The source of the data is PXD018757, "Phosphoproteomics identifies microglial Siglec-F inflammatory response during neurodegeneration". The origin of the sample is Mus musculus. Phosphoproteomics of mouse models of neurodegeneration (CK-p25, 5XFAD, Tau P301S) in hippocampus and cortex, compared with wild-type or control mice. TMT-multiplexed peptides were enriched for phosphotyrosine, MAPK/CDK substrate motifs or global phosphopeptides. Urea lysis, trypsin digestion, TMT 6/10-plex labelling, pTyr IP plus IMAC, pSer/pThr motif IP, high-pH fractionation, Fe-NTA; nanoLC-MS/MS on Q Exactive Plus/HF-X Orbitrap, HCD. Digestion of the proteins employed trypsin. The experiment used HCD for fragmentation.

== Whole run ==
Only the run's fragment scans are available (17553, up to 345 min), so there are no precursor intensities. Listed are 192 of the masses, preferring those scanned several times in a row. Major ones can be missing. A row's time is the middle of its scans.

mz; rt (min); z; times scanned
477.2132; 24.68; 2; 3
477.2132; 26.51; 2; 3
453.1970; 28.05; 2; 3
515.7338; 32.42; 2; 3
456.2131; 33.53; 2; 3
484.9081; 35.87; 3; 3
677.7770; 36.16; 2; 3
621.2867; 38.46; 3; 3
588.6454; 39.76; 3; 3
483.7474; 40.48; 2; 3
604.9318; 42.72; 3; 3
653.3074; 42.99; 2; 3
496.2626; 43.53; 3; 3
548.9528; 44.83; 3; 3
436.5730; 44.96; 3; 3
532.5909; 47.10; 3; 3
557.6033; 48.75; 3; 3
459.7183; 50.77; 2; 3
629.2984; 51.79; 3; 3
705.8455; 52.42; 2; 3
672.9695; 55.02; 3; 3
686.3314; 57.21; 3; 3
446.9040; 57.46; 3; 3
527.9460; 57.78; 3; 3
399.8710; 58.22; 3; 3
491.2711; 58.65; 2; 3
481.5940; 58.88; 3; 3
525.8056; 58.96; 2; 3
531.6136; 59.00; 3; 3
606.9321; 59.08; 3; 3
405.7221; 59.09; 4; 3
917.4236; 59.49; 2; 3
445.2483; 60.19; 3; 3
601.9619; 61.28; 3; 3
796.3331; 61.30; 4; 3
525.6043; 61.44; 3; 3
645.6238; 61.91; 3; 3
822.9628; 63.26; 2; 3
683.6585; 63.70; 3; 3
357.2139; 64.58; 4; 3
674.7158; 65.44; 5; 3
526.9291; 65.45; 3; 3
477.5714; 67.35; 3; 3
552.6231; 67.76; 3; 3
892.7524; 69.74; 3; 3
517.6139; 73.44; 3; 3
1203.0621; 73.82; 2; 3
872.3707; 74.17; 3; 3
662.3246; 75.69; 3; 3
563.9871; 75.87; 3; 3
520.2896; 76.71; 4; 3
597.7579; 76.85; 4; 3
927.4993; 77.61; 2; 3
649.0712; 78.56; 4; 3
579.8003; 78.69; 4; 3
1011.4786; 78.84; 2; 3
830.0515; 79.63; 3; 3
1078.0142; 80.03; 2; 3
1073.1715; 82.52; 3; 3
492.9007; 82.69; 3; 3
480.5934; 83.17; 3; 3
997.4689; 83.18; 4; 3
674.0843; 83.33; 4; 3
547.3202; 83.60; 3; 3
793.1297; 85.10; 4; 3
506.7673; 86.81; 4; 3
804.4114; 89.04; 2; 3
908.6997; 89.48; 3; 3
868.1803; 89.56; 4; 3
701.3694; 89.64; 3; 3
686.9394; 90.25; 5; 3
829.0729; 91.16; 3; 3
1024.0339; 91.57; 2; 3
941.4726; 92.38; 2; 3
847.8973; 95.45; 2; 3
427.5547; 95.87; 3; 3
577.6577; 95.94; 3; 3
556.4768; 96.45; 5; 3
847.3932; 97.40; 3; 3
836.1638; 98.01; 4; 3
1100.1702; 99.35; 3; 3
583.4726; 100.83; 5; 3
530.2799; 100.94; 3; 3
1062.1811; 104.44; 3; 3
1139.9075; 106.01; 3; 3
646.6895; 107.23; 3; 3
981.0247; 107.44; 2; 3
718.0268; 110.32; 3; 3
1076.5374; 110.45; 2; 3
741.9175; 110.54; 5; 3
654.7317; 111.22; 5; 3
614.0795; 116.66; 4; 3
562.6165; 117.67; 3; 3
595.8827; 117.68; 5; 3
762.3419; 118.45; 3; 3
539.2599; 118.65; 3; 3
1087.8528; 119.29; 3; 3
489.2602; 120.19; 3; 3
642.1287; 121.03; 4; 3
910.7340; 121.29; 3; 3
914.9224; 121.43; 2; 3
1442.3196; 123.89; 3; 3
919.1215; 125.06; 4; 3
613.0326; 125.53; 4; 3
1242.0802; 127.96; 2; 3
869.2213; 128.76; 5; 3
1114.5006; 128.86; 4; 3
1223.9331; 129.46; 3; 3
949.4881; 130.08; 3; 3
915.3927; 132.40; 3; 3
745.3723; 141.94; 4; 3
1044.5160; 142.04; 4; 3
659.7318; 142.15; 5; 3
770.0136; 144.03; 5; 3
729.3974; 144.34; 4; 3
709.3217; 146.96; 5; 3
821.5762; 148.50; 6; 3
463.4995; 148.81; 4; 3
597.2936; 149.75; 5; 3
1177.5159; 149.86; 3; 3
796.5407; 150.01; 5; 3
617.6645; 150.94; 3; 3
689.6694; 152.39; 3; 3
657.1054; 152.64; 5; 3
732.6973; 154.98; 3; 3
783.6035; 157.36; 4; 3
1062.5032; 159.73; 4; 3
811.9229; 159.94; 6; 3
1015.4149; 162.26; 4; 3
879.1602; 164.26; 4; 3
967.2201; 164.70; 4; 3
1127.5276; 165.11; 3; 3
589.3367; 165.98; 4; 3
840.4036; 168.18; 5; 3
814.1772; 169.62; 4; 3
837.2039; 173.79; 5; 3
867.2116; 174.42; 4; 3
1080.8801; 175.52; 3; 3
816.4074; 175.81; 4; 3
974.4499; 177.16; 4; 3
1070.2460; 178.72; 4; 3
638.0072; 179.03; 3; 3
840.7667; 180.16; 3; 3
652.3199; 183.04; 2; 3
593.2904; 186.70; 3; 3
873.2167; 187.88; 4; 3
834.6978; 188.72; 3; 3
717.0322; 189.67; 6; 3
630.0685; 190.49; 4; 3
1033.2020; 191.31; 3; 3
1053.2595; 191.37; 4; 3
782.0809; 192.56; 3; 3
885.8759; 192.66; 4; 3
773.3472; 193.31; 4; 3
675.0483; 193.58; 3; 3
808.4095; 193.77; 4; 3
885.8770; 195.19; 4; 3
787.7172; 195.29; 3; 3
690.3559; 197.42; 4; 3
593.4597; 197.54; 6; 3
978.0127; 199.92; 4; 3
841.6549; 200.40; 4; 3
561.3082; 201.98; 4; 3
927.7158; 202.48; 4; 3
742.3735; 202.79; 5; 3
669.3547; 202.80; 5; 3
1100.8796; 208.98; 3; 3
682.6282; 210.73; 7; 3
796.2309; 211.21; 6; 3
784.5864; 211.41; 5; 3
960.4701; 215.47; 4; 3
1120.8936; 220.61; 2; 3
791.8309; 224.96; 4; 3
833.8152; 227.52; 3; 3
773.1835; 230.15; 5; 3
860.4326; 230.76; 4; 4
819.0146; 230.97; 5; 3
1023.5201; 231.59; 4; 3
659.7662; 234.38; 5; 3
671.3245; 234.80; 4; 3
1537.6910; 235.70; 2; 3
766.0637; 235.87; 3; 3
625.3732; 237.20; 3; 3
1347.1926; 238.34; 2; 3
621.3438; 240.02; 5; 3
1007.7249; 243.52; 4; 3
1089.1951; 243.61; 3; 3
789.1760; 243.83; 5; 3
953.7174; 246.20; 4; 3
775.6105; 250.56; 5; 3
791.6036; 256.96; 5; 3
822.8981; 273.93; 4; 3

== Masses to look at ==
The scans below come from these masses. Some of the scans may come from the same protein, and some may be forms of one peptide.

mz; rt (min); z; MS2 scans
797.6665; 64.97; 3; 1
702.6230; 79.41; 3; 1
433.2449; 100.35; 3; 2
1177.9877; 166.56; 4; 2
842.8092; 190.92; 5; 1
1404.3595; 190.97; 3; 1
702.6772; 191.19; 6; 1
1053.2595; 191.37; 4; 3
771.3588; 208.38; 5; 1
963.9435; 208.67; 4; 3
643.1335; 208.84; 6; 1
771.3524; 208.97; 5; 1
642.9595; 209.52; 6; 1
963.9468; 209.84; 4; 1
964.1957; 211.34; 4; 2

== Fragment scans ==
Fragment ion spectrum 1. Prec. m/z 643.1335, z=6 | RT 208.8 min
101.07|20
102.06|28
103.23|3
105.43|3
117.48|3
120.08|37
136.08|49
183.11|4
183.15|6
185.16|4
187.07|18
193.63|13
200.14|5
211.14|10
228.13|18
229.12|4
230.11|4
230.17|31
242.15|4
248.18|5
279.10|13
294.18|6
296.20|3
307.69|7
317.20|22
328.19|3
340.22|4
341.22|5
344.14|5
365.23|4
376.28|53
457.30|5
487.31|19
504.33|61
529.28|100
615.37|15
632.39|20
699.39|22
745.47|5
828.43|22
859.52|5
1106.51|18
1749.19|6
Fragment annotation: y1 at 376.28 | y2 at 504.33 | y3 at 632.39 | y4 at 745.47 | y5 at 859.52 | b1 at 317.20 | b3 at 529.28 | b5 at 699.39 | b6 at 828.43 | b8 at 1106.51 | y2-NH3 at 487.31 | y3-NH3 at 615.37 | internal PL-CO at 183.15 | internal GE at 187.07 | internal LN-CO at 200.14 | internal PL at 211.14 | internal LN at 228.13 | internal DL at 229.12 | internal TQ at 230.11 | internal LQ at 242.15 | internal YD at 279.10 | internal DLV at 328.19 | internal LNL at 341.22 | internal DDL at 344.14 | immonium Q at 101.07 | immonium E at 102.06 | immonium Y at 136.08 | tag ion at 230.17
Putative peptide: [+229.1629]-SPDLGEYDPLTQADS[+79.9663]DES[+79.9663]EDDLVLNLQQK[+229.1629] via the M+1 peak
P(correct): 0.35
Other candidates: [+229.1629]-SPDLGEYDPLT[+79.9663]QADSDES[+79.9663]EDDLVLNLQQK[+229.1629] via the M+1 peak, 0.25; [+229.1629]-SPDLGEYDPLT[+79.9663]QADS[+79.9663]DESEDDLVLNLQQK[+229.1629] via the M+1 peak, 0.25
Same sequence; the site is what is uncertain.
Source protein: Protein FAM234B (Fam234b, Q8BYI8)

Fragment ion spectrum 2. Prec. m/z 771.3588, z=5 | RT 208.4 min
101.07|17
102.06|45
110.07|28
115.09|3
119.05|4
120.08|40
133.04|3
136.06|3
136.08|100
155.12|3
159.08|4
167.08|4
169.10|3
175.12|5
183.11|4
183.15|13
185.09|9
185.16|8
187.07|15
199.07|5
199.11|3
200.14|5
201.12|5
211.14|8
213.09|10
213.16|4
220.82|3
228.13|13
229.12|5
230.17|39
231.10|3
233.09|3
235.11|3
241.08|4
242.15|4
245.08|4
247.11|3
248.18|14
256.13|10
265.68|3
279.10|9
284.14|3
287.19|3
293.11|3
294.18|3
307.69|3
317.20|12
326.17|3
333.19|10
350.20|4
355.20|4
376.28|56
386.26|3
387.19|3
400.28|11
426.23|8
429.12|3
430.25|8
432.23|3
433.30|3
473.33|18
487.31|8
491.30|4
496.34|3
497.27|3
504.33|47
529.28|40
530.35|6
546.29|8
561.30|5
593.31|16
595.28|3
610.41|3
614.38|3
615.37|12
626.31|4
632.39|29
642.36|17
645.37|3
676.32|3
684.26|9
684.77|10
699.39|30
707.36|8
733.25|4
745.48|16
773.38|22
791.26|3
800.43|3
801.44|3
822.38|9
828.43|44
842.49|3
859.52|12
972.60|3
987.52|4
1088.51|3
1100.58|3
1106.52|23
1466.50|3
Fragment annotation: y1 at 376.28 | y2 at 504.33 | y3 at 632.39 | y4 at 745.48 | y5 at 859.52 | y6 at 972.60 | b1 at 317.20 | b3 at 529.28 | b4 at 642.36 | b5 at 699.39 | b6 at 828.43 | b8 at 1106.52 | y2-NH3 at 487.31 | y3-H2O at 614.38 | y3-NH3 at 615.37 | y5-NH3 at 842.49 | b8-H2O at 1088.51 | a2 at 386.26 | a6 at 800.43 | internal GE-CO at 159.08 | internal PL-CO at 183.15 | internal PD-CO at 185.09 | internal LV-CO at 185.16 | internal GE at 187.07 | internal LN-CO at 200.14 | internal DL-CO at 201.12 | internal PL at 211.14 | internal PD at 213.09 | internal LV at 213.16 | internal LN at 228.13 | internal DL at 229.12 | internal LQ at 242.15 | internal DE at 245.08 | internal YD at 279.10 | internal EY at 293.11 | internal PDL at 326.17 | internal PLTQAD at 626.31 | immonium Q at 101.07 | immonium E at 102.06 | immonium Y at 136.08 | tag ion at 230.17
Putative peptide: [+229.1629]-SPDLGEYDPLTQADS[+79.9663]DES[+79.9663]EDDLVLNLQQK[+229.1629]
P(correct): 0.55
Other candidates: [+229.1629]-SPDLGEYDPLT[+79.9663]QADS[+79.9663]DESEDDLVLNLQQK[+229.1629], 0.15; [+229.1629]-SPDLGEYDPLT[+79.9663]QADSDES[+79.9663]EDDLVLNLQQK[+229.1629], 0.15
Same sequence; the site is what is uncertain.
Source protein: Protein FAM234B (Fam234b, Q8BYI8)

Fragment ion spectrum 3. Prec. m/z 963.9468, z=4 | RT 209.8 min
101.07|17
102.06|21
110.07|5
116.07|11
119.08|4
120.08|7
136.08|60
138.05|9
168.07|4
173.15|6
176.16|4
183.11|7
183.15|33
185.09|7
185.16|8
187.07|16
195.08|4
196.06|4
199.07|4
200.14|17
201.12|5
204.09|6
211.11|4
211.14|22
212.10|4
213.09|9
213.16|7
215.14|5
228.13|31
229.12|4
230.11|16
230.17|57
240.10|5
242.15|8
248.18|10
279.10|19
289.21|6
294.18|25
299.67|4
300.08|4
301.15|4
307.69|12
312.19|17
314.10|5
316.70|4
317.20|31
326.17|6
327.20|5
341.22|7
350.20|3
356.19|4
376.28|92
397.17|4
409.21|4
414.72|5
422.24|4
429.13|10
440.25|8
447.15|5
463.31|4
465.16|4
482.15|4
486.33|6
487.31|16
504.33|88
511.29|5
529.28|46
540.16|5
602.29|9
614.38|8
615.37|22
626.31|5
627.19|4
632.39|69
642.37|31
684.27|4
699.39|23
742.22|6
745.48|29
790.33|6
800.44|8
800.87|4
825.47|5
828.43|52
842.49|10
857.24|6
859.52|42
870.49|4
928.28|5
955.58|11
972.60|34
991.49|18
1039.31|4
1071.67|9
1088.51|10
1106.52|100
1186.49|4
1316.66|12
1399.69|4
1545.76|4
Fragment annotation: y1 at 376.28 | y2 at 504.33 | y3 at 632.39 | y3++ at 316.70 | y4 at 745.48 | y5 at 859.52 | y6 at 972.60 | y7 at 1071.67 | b1 at 317.20 | b3 at 529.28 | b4 at 642.37 | b5 at 699.39 | b6 at 828.43 | b7 at 991.49 | b8 at 1106.52 | b10 at 1316.66 | b12 at 1545.76 | y2-H2O at 486.33 | y2-NH3 at 487.31 | y3-H2O at 614.38 | y3-NH3 at 615.37 | y5-NH3 at 842.49 | y6-NH3 at 955.58 | b8-H2O at 1088.51 | b11-H2O at 1399.69 | a1 at 289.21 | a6 at 800.44 | internal PL-CO at 183.15 | internal PD-CO at 185.09 | internal LV-CO at 185.16 | internal GE at 187.07 | internal LN-CO at 200.14 | internal DL-CO at 201.12 | internal PL at 211.14 | internal TQ-H2O at 212.10 | internal PD at 213.09 | internal LV at 213.16 | internal LT at 215.14 | internal LN at 228.13 | internal DL at 229.12 | internal TQ at 230.11 | internal LQ at 242.15 | internal YD at 279.10 | internal PLT-H2O at 294.18 | internal TQA at 301.15 | internal PLT at 312.19 | internal PDL at 326.17 | internal VLN at 327.20 | internal LNL at 341.22 | internal NLQ at 356.19 | internal PLTQ at 440.25 | internal GEYD at 465.16 | internal PLTQA at 511.29 | internal PLTQAD at 626.31 | immonium Q at 101.07 | immonium E at 102.06 | immonium Y at 136.08 | tag ion at 230.17
Putative peptide: [+229.1629]-SPDLGEYDPLTQADS[+79.9663]DES[+79.9663]EDDLVLNLQQK[+229.1629]
P(correct): 0.65
Other candidates: [+229.1629]-SPDLGEYDPLT[+79.9663]QADS[+79.9663]DESEDDLVLNLQQK[+229.1629], 0.15; [+229.1629]-SPDLGEYDPLT[+79.9663]QADSDES[+79.9663]EDDLVLNLQQK[+229.1629], 0.15
Same sequence; the site is what is uncertain.
Source protein: Protein FAM234B (Fam234b, Q8BYI8)

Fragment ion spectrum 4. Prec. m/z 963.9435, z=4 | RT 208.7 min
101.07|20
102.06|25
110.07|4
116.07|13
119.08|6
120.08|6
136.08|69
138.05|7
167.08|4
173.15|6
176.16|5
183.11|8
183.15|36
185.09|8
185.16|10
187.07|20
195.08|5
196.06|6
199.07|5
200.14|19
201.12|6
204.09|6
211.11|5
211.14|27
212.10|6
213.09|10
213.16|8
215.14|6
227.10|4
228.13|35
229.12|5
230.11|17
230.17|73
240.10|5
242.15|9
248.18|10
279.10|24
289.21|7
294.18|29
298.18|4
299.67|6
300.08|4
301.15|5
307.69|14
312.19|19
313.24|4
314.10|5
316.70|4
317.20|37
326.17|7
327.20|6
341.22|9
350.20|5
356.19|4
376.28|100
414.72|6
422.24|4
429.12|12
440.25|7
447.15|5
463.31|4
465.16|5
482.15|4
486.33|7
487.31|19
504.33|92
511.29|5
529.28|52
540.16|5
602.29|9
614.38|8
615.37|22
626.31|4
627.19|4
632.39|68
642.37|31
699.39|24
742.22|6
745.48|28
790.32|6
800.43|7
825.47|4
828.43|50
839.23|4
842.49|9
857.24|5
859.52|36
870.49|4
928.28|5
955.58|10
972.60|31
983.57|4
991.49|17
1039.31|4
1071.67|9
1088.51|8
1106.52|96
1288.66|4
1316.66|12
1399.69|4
Fragment annotation: y1 at 376.28 | y2 at 504.33 | y3 at 632.39 | y3++ at 316.70 | y4 at 745.48 | y5 at 859.52 | y6 at 972.60 | y7 at 1071.67 | b1 at 317.20 | b3 at 529.28 | b4 at 642.37 | b5 at 699.39 | b6 at 828.43 | b7 at 991.49 | b8 at 1106.52 | b10 at 1316.66 | y2-H2O at 486.33 | y2-NH3 at 487.31 | y3-H2O at 614.38 | y3-NH3 at 615.37 | y5-NH3 at 842.49 | y6-NH3 at 955.58 | b8-H2O at 1088.51 | b11-H2O at 1399.69 | a1 at 289.21 | a6 at 800.43 | a10 at 1288.66 | internal PL-CO at 183.15 | internal PD-CO at 185.09 | internal LV-CO at 185.16 | internal GE at 187.07 | internal LN-CO at 200.14 | internal DL-CO at 201.12 | internal PL at 211.14 | internal TQ-H2O at 212.10 | internal PD at 213.09 | internal LV at 213.16 | internal LT at 215.14 | internal LN at 228.13 | internal DL at 229.12 | internal TQ at 230.11 | internal LQ at 242.15 | internal YD at 279.10 | internal PLT-H2O at 294.18 | internal TQA at 301.15 | internal PLT at 312.19 | internal PDL at 326.17 | internal VLN at 327.20 | internal LNL at 341.22 | internal NLQ at 356.19 | internal PLTQ at 440.25 | internal GEYD at 465.16 | internal PLTQA at 511.29 | internal PLTQAD at 626.31 | immonium Q at 101.07 | immonium E at 102.06 | immonium Y at 136.08 | tag ion at 230.17
Putative peptide: [+229.1629]-SPDLGEYDPLTQADS[+79.9663]DES[+79.9663]EDDLVLNLQQK[+229.1629]
P(correct): 0.35
Other candidates: [+229.1629]-SPDLGEYDPLT[+79.9663]QADS[+79.9663]DESEDDLVLNLQQK[+229.1629], 0.35; [+229.1629]-SPDLGEYDPLT[+79.9663]QADSDES[+79.9663]EDDLVLNLQQK[+229.1629], 0.25
Same sequence; the site is what is uncertain.
Source protein: Protein FAM234B (Fam234b, Q8BYI8)

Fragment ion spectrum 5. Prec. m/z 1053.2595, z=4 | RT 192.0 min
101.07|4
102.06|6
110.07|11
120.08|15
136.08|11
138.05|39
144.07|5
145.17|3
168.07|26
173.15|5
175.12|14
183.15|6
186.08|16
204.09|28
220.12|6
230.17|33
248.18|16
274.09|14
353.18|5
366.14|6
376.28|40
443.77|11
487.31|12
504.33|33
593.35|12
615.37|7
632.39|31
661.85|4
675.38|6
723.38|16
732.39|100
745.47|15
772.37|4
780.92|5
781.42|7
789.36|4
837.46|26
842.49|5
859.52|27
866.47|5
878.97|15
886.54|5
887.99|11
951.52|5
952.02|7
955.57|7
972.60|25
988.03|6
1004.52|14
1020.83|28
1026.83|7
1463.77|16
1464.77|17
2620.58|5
Fragment annotation: y1 at 376.28 | y2 at 504.33 | y3 at 632.39 | y4 at 745.47 | y5 at 859.52 | y6 at 972.60 | b4 at 886.54 | b4++ at 443.77 | b7++ at 593.35 | b9 at 1463.77 | b9++ at 732.39 | b10++ at 780.92 | b11++ at 837.46 | b12++ at 887.99 | b13++ at 952.02 | y2-NH3 at 487.31 | y3-NH3 at 615.37 | y5-NH3 at 842.49 | y6-NH3 at 955.57 | b9-H2O++ at 723.38 | b12-H2O++ at 878.97 | immonium Q at 101.07 | immonium E at 102.06 | immonium Y at 136.08 | tag ion at 230.17 | b10++ isotope at 781.42 | b9 isotope at 1464.77
Putative peptide: [+229.1629]-K[+229.1629]SPDLGEYDPLTQADS[+79.9663]DES[+79.9663]EDDLVLNLQQK[+229.1629]
P(correct): 0.85
Source protein: Protein FAM234B (Fam234b, Q8BYI8)

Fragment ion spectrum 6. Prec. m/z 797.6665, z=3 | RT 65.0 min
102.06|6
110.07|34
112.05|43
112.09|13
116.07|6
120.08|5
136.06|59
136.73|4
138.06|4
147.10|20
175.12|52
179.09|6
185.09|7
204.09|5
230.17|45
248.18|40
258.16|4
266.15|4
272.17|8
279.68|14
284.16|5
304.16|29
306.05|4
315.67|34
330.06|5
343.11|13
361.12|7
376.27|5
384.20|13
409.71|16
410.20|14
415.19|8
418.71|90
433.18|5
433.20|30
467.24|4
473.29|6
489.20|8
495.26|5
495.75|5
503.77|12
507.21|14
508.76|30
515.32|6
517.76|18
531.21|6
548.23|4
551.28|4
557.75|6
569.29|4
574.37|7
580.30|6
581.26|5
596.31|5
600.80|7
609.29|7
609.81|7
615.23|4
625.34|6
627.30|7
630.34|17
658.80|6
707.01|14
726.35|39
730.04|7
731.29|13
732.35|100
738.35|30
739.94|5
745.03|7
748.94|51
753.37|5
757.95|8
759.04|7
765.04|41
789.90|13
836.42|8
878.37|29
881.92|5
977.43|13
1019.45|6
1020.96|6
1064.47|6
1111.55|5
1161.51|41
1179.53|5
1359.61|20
Fragment annotation: y1 at 175.12 | y2 at 304.16 | y3 at 433.20 | y4 at 548.23 | b2 at 515.32 | b2++ at 258.16 | b3 at 630.34 | b3++ at 315.67 | b4++ at 384.20 | b9++ at 658.80 | y3-H2O at 415.19 | y6-H3PO4 at 731.29 | y7-H3PO4 at 878.37 | y8-H3PO4 at 977.43 | y9-H3PO4 at 1064.47 | y10-H3PO4 at 1161.51 | y10-H3PO4++ at 581.26 | y12-H3PO4 at 1359.61 | b5-H3PO4 at 836.42 | b5-H3PO4++ at 418.71 | b6-H3PO4++ at 467.24 | b7-H3PO4++ at 517.76 | b7-H2O++ at 557.75 | b9-H3PO4++ at 609.81 | b12-H3PO4++ at 789.90 | internal PSV-H2O at 266.15 | internal PSV at 284.16 | immonium E at 102.06 | immonium H at 110.07 | immonium R-NH3 at 112.09 | immonium F at 120.08 | tag ion at 230.17
Putative peptide: [+229.1629]-ERDHS[+79.9663]PTPSVFNS[+79.9663]DEER
P(correct): 0.99
Source protein: Pre-mRNA 3'-end-processing factor FIP1 (Fip1l1, Q9D824)

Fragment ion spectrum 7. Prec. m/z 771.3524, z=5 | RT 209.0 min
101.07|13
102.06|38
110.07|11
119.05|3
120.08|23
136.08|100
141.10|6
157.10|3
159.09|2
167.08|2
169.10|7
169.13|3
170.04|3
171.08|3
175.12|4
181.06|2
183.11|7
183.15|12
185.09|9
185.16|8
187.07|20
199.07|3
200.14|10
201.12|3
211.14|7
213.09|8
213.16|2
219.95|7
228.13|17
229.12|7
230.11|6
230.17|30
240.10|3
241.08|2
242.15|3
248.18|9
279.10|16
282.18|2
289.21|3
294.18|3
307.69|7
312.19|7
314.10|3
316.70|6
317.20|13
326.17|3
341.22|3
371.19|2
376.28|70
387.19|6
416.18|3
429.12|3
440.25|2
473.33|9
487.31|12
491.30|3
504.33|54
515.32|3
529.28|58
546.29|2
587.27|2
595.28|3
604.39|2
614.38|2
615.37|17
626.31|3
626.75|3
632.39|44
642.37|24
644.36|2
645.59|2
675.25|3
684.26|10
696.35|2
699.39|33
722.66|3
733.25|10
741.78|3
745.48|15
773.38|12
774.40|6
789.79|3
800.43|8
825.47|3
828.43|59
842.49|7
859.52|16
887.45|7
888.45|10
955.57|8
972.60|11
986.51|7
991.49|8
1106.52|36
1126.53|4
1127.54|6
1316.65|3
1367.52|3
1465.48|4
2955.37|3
Compared with scan 5, this peptide measures about 357.28 Da lighter. Shared peaks include that scan's y1, y2, y3, y4, y5 and y6.
Fragment annotation: y1 at 376.28 | y2 at 504.33 | y3 at 632.39 | y3++ at 316.70 | y4 at 745.48 | y5 at 859.52 | y6 at 972.60 | b1 at 317.20 | b3 at 529.28 | b4 at 642.37 | b5 at 699.39 | b6 at 828.43 | b7 at 991.49 | b8 at 1106.52 | b10 at 1316.65 | y2-NH3 at 487.31 | y3-H2O at 614.38 | y3-NH3 at 615.37 | y5-NH3 at 842.49 | y6-NH3 at 955.57 | a1 at 289.21 | a6 at 800.43 | internal PL-CO at 183.15 | internal PD-CO at 185.09 | internal LV-CO at 185.16 | internal GE at 187.07 | internal LN-CO at 200.14 | internal DL-CO at 201.12 | internal PL at 211.14 | internal PD at 213.09 | internal LV at 213.16 | internal LN at 228.13 | internal DL at 229.12 | internal TQ at 230.11 | internal LQ at 242.15 | internal YD at 279.10 | internal PLT-H2O at 294.18 | internal PLT at 312.19 | internal PDL at 326.17 | internal LNL at 341.22 | internal TQAD at 416.18 | internal PLTQ at 440.25 | internal PLTQAD at 626.31 | immonium Q at 101.07 | immonium E at 102.06 | immonium Y at 136.08 | tag ion at 230.17
Putative peptide: [+229.1629]-SPDLGEYDPLTQADS[+79.9663]DES[+79.9663]EDDLVLNLQQK[+229.1629]
P(correct): 0.80
Other candidates: [+229.1629]-SPDLGEYDPLT[+79.9663]QADS[+79.9663]DESEDDLVLNLQQK[+229.1629], 0.10; [+229.1629]-SPDLGEYDPLT[+79.9663]QADSDES[+79.9663]EDDLVLNLQQK[+229.1629], 0.10
Same sequence; the site is what is uncertain.
Source protein: Protein FAM234B (Fam234b, Q8BYI8)

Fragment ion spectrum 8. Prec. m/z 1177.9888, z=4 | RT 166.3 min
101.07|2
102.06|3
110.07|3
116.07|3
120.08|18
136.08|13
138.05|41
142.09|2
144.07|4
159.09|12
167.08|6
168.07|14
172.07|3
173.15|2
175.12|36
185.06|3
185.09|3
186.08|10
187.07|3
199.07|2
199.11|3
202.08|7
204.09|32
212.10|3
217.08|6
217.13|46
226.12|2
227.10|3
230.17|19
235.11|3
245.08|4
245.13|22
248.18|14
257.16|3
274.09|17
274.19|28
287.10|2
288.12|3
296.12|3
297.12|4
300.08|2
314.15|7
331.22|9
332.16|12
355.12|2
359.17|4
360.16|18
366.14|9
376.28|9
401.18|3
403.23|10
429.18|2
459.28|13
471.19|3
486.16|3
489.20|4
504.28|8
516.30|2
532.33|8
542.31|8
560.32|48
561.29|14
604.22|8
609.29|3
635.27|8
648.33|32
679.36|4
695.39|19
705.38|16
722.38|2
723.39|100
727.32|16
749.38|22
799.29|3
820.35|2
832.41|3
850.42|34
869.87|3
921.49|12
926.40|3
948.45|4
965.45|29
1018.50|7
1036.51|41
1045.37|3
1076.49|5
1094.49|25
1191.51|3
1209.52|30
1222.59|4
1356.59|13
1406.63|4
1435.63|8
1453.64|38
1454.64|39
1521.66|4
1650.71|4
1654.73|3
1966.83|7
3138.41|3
Fragment annotation: y1 at 175.12 | y2 at 274.19 | y3 at 403.23 | y4 at 504.28 | y6 at 648.33 | y7 at 749.38 | y8 at 850.42 | y9 at 965.45 | y10 at 1094.49 | y11 at 1209.52 | y12 at 1356.59 | y13 at 1453.64 | y13++ at 727.32 | y15 at 1654.73 | b1 at 331.22 | b2 at 459.28 | b3 at 560.32 | b4 at 723.39 | b6 at 921.49 | b7 at 1036.51 | b8 at 1222.59 | y2-NH3 at 257.16 | y10-H2O at 1076.49 | y11-H2O at 1191.51 | y13-H2O at 1435.63 | b3-H2O at 542.31 | b4-H2O at 705.38 | b7-H2O at 1018.50 | b10-H3PO4 at 1406.63 | b11-H3PO4 at 1521.66 | b12-H3PO4 at 1650.71 | a3 at 532.33 | a4 at 695.39 | internal NG at 172.07 | internal DA at 187.07 | internal TD-H2O at 199.07 | internal PT at 199.11 | internal SN at 202.08 | internal NP at 212.10 | internal TD at 217.08 | internal PF-CO at 217.13 | internal FS at 235.11 | internal DE at 245.08 | internal PF at 245.13 | internal NGD at 287.10 | internal TDA at 288.12 | internal PFS-H2O at 314.15 | internal PFS at 332.16 | internal NPF at 359.17 | internal PFD at 360.16 | internal PFDE at 489.20 | internal PFDED at 604.22 | internal PFSSTD at 635.27 | immonium Q at 101.07 | immonium E at 102.06 | immonium F at 120.08 | immonium Y at 136.08 | immonium W at 159.09 | tag ion at 230.17 | y13 isotope at 1454.64
Putative peptide: [+229.1629]-TQTYPTDWS[+79.9663]DDESNNPFSSTDANGDSNPFDEDTTSGTEVR
P(correct): 0.80
Other candidates: [+229.1629]-TQTYPTDWSDDES[+79.9663]NNPFSSTDANGDSNPFDEDTTSGTEVR, 0.05
Same sequence; the site is what is uncertain.
Source protein: Protein kinase C and casein kinase substrate in neurons protein 2 (Pacsin2, Q9WVE8)

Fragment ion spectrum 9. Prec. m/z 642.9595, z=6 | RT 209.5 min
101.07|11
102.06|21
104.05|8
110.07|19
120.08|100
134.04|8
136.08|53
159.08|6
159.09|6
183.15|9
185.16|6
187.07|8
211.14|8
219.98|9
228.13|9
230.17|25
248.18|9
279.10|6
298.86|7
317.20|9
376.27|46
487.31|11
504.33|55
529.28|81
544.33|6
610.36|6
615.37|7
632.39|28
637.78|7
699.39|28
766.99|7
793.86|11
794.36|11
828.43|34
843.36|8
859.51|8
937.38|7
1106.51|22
Fragment annotation: y1 at 376.27 | y2 at 504.33 | y3 at 632.39 | y5 at 859.51 | b1 at 317.20 | b3 at 529.28 | b5 at 699.39 | b6 at 828.43 | b8 at 1106.51 | y2-NH3 at 487.31 | y3-NH3 at 615.37 | internal GE-CO at 159.08 | internal PL-CO at 183.15 | internal GE at 187.07 | internal PL at 211.14 | internal LN at 228.13 | internal YD at 279.10 | immonium Q at 101.07 | immonium E at 102.06 | immonium Y at 136.08 | tag ion at 230.17
Putative peptide: [+229.1629]-SPDLGEYDPLTQADS[+79.9663]DES[+79.9663]EDDLVLNLQQK[+229.1629]
P(correct): 0.35
Other candidates: [+229.1629]-SPDLGEYDPLT[+79.9663]QADS[+79.9663]DESEDDLVLNLQQK[+229.1629], 0.25; [+229.1629]-SPDLGEYDPLT[+79.9663]QADSDES[+79.9663]EDDLVLNLQQK[+229.1629], 0.25
Same sequence; the site is what is uncertain.
Source protein: Protein FAM234B (Fam234b, Q8BYI8)

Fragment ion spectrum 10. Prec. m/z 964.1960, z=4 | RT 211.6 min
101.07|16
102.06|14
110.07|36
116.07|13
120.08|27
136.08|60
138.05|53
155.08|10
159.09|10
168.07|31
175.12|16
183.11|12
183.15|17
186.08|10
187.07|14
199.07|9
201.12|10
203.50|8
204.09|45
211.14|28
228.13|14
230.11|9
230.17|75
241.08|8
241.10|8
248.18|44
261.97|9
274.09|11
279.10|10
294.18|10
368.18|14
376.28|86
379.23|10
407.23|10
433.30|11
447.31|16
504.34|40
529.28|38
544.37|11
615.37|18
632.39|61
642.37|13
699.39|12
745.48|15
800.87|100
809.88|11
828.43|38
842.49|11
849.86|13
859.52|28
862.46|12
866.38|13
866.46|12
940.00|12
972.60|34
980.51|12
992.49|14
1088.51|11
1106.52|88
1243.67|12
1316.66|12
Fragment annotation: y1 at 376.28 | y2 at 504.34 | y3 at 632.39 | y4 at 745.48 | y5 at 859.52 | y6 at 972.60 | b3 at 529.28 | b4 at 642.37 | b5 at 699.39 | b6 at 828.43 | b8 at 1106.52 | b10 at 1316.66 | y3-NH3 at 615.37 | y5-NH3 at 842.49 | b8-H2O at 1088.51 | immonium Q at 101.07 | immonium E at 102.06 | immonium Y at 136.08 | tag ion at 230.17
Putative peptide: [+229.1629]-SPDLGEYDPLTQADS[+79.9663]DES[+79.9663]EDDLVLNLQQK[+229.1629] via the M+1 peak
P(correct): 0.45
Other candidates: [+229.1629]-SPDLGEYDPLT[+79.9663]QADS[+79.9663]DESEDDLVLNLQQK[+229.1629] via the M+1 peak, 0.25; [+229.1629]-SPDLGEYDPLT[+79.9663]QADSDES[+79.9663]EDDLVLNLQQK[+229.1629] via the M+1 peak, 0.20
Same sequence; the site is what is uncertain.
Source protein: Protein FAM234B (Fam234b, Q8BYI8)

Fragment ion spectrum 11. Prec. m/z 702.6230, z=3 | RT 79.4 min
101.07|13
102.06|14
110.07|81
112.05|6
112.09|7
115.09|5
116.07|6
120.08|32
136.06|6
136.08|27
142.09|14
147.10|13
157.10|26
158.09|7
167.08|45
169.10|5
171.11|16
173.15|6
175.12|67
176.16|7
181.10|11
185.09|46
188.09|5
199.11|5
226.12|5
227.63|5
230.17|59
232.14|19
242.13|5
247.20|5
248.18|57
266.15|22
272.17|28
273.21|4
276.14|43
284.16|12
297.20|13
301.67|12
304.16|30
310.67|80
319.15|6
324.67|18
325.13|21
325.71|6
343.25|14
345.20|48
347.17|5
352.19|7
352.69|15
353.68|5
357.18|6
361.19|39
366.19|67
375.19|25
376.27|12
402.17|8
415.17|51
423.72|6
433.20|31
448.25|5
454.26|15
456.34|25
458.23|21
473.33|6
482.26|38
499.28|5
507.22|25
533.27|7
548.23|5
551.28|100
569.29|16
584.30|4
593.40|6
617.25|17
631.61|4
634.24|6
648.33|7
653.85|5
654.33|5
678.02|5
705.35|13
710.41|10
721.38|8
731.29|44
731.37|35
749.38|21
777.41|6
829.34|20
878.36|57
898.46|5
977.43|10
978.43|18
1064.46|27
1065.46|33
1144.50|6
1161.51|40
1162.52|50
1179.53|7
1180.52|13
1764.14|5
Compared with scan 6, the neutral mass is about 285.13 Da lighter. Shared peaks include scan 6's y1, y2, y3 and y4.
Fragment annotation: y1 at 175.12 | y2 at 304.16 | y3 at 433.20 | y4 at 548.23 | b1 at 345.20 | b2 at 482.26 | b3++ at 325.13 | y1-NH3 at 158.09 | y5-H3PO4 at 617.25 | y6-H3PO4 at 731.29 | y7-H3PO4 at 878.36 | y8-H3PO4 at 977.43 | y9-H3PO4 at 1064.46 | y10-H3PO4 at 1161.51 | b3-H3PO4 at 551.28 | b3-H3PO4++ at 276.14 | b4-H3PO4 at 648.33 | b4-H3PO4++ at 324.67 | b5-H3PO4 at 749.38 | b5-H2O at 829.34 | b5-H3PO4++ at 375.19 | b5-H2O++ at 415.17 | b6-H3PO4++ at 423.72 | b7-H2O++ at 507.22 | a2 at 454.26 | internal PS-CO at 157.10 | internal PS-H2O at 167.08 | internal PT-CO at 171.11 | internal PT-H2O at 181.10 | internal PS at 185.09 | internal PT at 199.11 | internal PSV-H2O at 266.15 | internal PSV at 284.16 | immonium E at 102.06 | immonium H at 110.07 | immonium R-NH3 at 112.09 | immonium F at 120.08 | tag ion at 230.17 | y9-H3PO4 isotope at 1065.46 | y10-H3PO4 isotope at 1162.52
Putative peptide: [+229.1629]-DHS[+79.9663]PTPSVFNS[+79.9663]DEER
P(correct): 0.99
Source protein: Pre-mRNA 3'-end-processing factor FIP1 (Fip1l1, Q9D824)

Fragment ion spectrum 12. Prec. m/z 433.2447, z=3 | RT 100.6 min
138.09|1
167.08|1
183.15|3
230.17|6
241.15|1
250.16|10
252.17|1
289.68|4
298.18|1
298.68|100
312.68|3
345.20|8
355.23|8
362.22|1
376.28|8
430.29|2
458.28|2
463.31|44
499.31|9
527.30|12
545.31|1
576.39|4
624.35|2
Fragment annotation: y1 at 376.28 | y2 at 463.31 | y3 at 576.39 | b1 at 345.20 | b2 at 458.28 | b3-H3PO4 at 527.30 | b4-H3PO4 at 624.35 | a2 at 430.29 | tag ion at 230.17
Putative peptide: [+229.1629]-DLS[+79.9663]PISK[+229.1629]
P(correct): 0.99
Source protein: Voltage-dependent calcium channel gamma-3 subunit (Cacng3, Q9JJV5)

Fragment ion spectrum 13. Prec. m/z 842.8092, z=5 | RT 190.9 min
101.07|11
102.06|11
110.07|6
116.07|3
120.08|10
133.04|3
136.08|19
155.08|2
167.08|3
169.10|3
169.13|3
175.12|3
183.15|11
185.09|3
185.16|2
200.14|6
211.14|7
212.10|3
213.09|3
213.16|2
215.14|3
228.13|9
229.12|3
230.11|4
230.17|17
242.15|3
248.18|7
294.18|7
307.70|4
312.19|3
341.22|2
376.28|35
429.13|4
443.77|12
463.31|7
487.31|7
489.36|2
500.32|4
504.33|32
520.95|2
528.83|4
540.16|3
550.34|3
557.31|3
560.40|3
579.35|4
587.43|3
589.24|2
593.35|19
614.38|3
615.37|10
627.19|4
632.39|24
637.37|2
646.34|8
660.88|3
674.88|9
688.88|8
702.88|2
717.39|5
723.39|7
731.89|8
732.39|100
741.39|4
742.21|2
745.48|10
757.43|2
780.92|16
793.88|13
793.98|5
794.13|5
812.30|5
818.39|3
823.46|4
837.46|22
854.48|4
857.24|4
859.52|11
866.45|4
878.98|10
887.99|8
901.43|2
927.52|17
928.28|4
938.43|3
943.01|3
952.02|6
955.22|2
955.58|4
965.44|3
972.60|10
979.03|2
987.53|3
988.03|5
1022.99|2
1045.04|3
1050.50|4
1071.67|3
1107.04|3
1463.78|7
Same neutral mass as scan 5, at another charge. The peaks in common include scan 5's b12++, b13++, y1, y2, y3, y4, y5 and y6.
Fragment annotation: y1 at 376.28 | y2 at 504.33 | y3 at 632.39 | y4 at 745.48 | y5 at 859.52 | y6 at 972.60 | y7 at 1071.67 | b1 at 587.43 | b4++ at 443.77 | b5++ at 500.32 | b6++ at 528.83 | b7++ at 593.35 | b8++ at 674.88 | b9 at 1463.78 | b9++ at 732.39 | b10++ at 780.92 | b11++ at 837.46 | b12++ at 887.99 | b13++ at 952.02 | b14++ at 987.53 | b15++ at 1045.04 | y2-NH3 at 487.31 | y3-H2O at 614.38 | y3-NH3 at 615.37 | y6-NH3 at 955.58 | b9-H2O++ at 723.39 | b12-H2O++ at 878.98 | b13-H2O++ at 943.01 | internal SP-H2O at 167.08 | internal PL-CO at 183.15 | internal SP at 185.09 | internal LV-CO at 185.16 | internal LN-CO at 200.14 | internal PL at 211.14 | internal TQ-H2O at 212.10 | internal PD at 213.09 | internal LV at 213.16 | internal LT at 215.14 | internal LN at 228.13 | internal DL at 229.12 | internal TQ at 230.11 | internal LQ at 242.15 | internal PLT-H2O at 294.18 | internal PLT at 312.19 | internal LNL at 341.22 | immonium Q at 101.07 | immonium E at 102.06 | immonium Y at 136.08 | tag ion at 230.17 | b14++ isotope at 988.03
Putative peptide: [+229.1629]-K[+229.1629]SPDLGEYDPLTQADS[+79.9663]DES[+79.9663]EDDLVLNLQQK[+229.1629]
P(correct): 0.95
Source protein: Protein FAM234B (Fam234b, Q8BYI8)

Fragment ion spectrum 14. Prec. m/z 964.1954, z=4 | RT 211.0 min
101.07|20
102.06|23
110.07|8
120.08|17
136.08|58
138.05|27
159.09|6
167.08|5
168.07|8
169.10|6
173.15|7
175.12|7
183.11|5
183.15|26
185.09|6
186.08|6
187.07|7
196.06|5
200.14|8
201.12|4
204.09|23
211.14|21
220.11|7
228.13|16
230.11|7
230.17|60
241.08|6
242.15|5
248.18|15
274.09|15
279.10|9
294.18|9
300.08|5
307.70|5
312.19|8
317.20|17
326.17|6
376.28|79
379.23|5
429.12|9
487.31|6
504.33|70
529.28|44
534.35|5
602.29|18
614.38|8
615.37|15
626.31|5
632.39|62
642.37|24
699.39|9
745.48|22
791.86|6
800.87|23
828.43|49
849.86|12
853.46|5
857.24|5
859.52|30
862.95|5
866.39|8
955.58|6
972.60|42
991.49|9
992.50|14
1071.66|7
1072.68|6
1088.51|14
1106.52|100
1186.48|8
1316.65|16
Fragment annotation: y1 at 376.28 | y2 at 504.33 | y3 at 632.39 | y4 at 745.48 | y5 at 859.52 | y6 at 972.60 | b1 at 317.20 | b3 at 529.28 | b4 at 642.37 | b5 at 699.39 | b6 at 828.43 | b7 at 991.49 | b8 at 1106.52 | b10 at 1316.65 | y2-NH3 at 487.31 | y3-H2O at 614.38 | y3-NH3 at 615.37 | y6-NH3 at 955.58 | b8-H2O at 1088.51 | internal PL-CO at 183.15 | internal GE at 187.07 | internal LN-CO at 200.14 | internal PL at 211.14 | internal LN at 228.13 | internal TQ at 230.11 | internal LQ at 242.15 | internal YD at 279.10 | internal PLT-H2O at 294.18 | internal PLT at 312.19 | internal PDL at 326.17 | internal PLTQAD at 626.31 | immonium Q at 101.07 | immonium E at 102.06 | immonium Y at 136.08 | tag ion at 230.17 | b7 isotope at 992.50
Putative peptide: [+229.1629]-SPDLGEYDPLTQADS[+79.9663]DES[+79.9663]EDDLVLNLQQK[+229.1629] via the M+1 peak
P(correct): 0.50
Other candidates: [+229.1629]-SPDLGEYDPLT[+79.9663]QADS[+79.9663]DESEDDLVLNLQQK[+229.1629] via the M+1 peak, 0.25; [+229.1629]-SPDLGEYDPLT[+79.9663]QADSDES[+79.9663]EDDLVLNLQQK[+229.1629] via the M+1 peak, 0.20
Same sequence; the site is what is uncertain.
Source protein: Protein FAM234B (Fam234b, Q8BYI8)

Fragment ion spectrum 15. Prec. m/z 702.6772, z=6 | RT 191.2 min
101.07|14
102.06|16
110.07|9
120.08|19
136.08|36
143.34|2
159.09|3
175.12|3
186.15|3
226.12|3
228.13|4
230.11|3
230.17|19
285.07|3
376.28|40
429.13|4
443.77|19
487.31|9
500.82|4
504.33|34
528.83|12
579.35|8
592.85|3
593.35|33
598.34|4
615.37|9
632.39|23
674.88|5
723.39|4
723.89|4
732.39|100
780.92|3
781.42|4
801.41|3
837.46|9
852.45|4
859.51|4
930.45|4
Fragment annotation: y1 at 376.28 | y2 at 504.33 | y3 at 632.39 | y5 at 859.51 | b4++ at 443.77 | b6++ at 528.83 | b7++ at 593.35 | b8++ at 674.88 | b9++ at 732.39 | b10++ at 780.92 | b11++ at 837.46 | y2-NH3 at 487.31 | y3-NH3 at 615.37 | b9-H2O++ at 723.39 | internal LN at 228.13 | internal TQ at 230.11 | immonium Q at 101.07 | immonium E at 102.06 | immonium Y at 136.08 | tag ion at 230.17 | b9-H2O++ isotope at 723.89 | b10++ isotope at 781.42
Putative peptide: [+229.1629]-K[+229.1629]SPDLGEYDPLTQADS[+79.9663]DES[+79.9663]EDDLVLNLQQK[+229.1629] via the M+1 peak
P(correct): 0.45
Other candidates: [+229.1629]-K[+229.1629]SPDLGEYDPLT[+79.9663]QADSDES[+79.9663]EDDLVLNLQQK[+229.1629] via the M+1 peak, 0.20; [+229.1629]-K[+229.1629]SPDLGEYDPLT[+79.9663]QADS[+79.9663]DESEDDLVLNLQQK[+229.1629] via the M+1 peak, 0.20
Same sequence; the site is what is uncertain.
Source protein: Protein FAM234B (Fam234b, Q8BYI8)

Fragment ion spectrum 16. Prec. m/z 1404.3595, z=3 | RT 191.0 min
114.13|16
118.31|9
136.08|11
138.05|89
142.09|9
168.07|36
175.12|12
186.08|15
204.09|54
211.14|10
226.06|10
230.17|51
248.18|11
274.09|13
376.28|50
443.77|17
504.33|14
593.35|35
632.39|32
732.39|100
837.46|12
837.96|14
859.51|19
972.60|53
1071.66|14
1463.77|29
Fragment annotation: y1 at 376.28 | y2 at 504.33 | y3 at 632.39 | y5 at 859.51 | y6 at 972.60 | y7 at 1071.66 | b4++ at 443.77 | b7++ at 593.35 | b9 at 1463.77 | b9++ at 732.39 | b11++ at 837.46 | internal PL at 211.14 | immonium Y at 136.08 | tag ion at 230.17 | b11++ isotope at 837.96
Putative peptide: [+229.1629]-K[+229.1629]SPDLGEYDPLTQADS[+79.9663]DES[+79.9663]EDDLVLNLQQK[+229.1629] via the M+1 peak
P(correct): 0.50
Other candidates: [+229.1629]-K[+229.1629]SPDLGEYDPLT[+79.9663]QADS[+79.9663]DESEDDLVLNLQQK[+229.1629] via the M+1 peak, 0.20; [+229.1629]-K[+229.1629]SPDLGEYDPLT[+79.9663]QADSDES[+79.9663]EDDLVLNLQQK[+229.1629] via the M+1 peak, 0.20
Same sequence; the site is what is uncertain.
Source protein: Protein FAM234B (Fam234b, Q8BYI8)

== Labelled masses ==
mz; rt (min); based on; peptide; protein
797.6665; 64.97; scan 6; [+229.1629]-ERDHS[+79.9663]PTPSVFNS[+79.9663]DEER; Fip1l1
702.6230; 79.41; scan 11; [+229.1629]-DHS[+79.9663]PTPSVFNS[+79.9663]DEER; Fip1l1
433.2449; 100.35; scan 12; [+229.1629]-DLS[+79.9663]PISK[+229.1629]; Cacng3
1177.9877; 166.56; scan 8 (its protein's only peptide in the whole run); [+229.1629]-TQTYPTDWS[+79.9663]DDESNNPFSSTDANGDSNPFDEDTTSGTEVR (site uncertain); Pacsin2 (rests on one peptide)
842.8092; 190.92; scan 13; [+229.1629]-K[+229.1629]SPDLGEYDPLTQADS[+79.9663]DES[+79.9663]EDDLVLNLQQK[+229.1629]; Fam234b
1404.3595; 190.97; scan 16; [+229.1629]-K[+229.1629]SPDLGEYDPLTQADS[+79.9663]DES[+79.9663]EDDLVLNLQQK[+229.1629] via the M+1 peak (site uncertain); Fam234b
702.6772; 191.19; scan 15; [+229.1629]-K[+229.1629]SPDLGEYDPLTQADS[+79.9663]DES[+79.9663]EDDLVLNLQQK[+229.1629] via the M+1 peak (site uncertain); Fam234b
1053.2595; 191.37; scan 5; [+229.1629]-K[+229.1629]SPDLGEYDPLTQADS[+79.9663]DES[+79.9663]EDDLVLNLQQK[+229.1629]; Fam234b
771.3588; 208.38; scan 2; [+229.1629]-SPDLGEYDPLTQADS[+79.9663]DES[+79.9663]EDDLVLNLQQK[+229.1629] (site uncertain); Fam234b
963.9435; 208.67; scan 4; [+229.1629]-SPDLGEYDPLTQADS[+79.9663]DES[+79.9663]EDDLVLNLQQK[+229.1629] (site uncertain); Fam234b
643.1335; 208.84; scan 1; [+229.1629]-SPDLGEYDPLTQADS[+79.9663]DES[+79.9663]EDDLVLNLQQK[+229.1629] via the M+1 peak (site uncertain); Fam234b
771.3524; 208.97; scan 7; [+229.1629]-SPDLGEYDPLTQADS[+79.9663]DES[+79.9663]EDDLVLNLQQK[+229.1629] (site uncertain); Fam234b
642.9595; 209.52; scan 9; [+229.1629]-SPDLGEYDPLTQADS[+79.9663]DES[+79.9663]EDDLVLNLQQK[+229.1629] (site uncertain); Fam234b
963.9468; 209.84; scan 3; [+229.1629]-SPDLGEYDPLTQADS[+79.9663]DES[+79.9663]EDDLVLNLQQK[+229.1629] (site uncertain); Fam234b
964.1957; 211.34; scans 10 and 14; [+229.1629]-SPDLGEYDPLTQADS[+79.9663]DES[+79.9663]EDDLVLNLQQK[+229.1629] via the M+1 peak (site uncertain); Fam234b

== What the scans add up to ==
- Scans 1, 2, 3, 4, 5, 7, 9, 10, 13, 14, 15 and 16: 2 peptides of Protein FAM234B (Fam234b, Q8BYI8). These scans cover residues 15-44 of its 624 residues.
- Scans 6 and 11: 2 peptides of Pre-mRNA 3'-end-processing factor FIP1 (Fip1l1, Q9D824). These scans cover residues 475-491 of its 581 residues.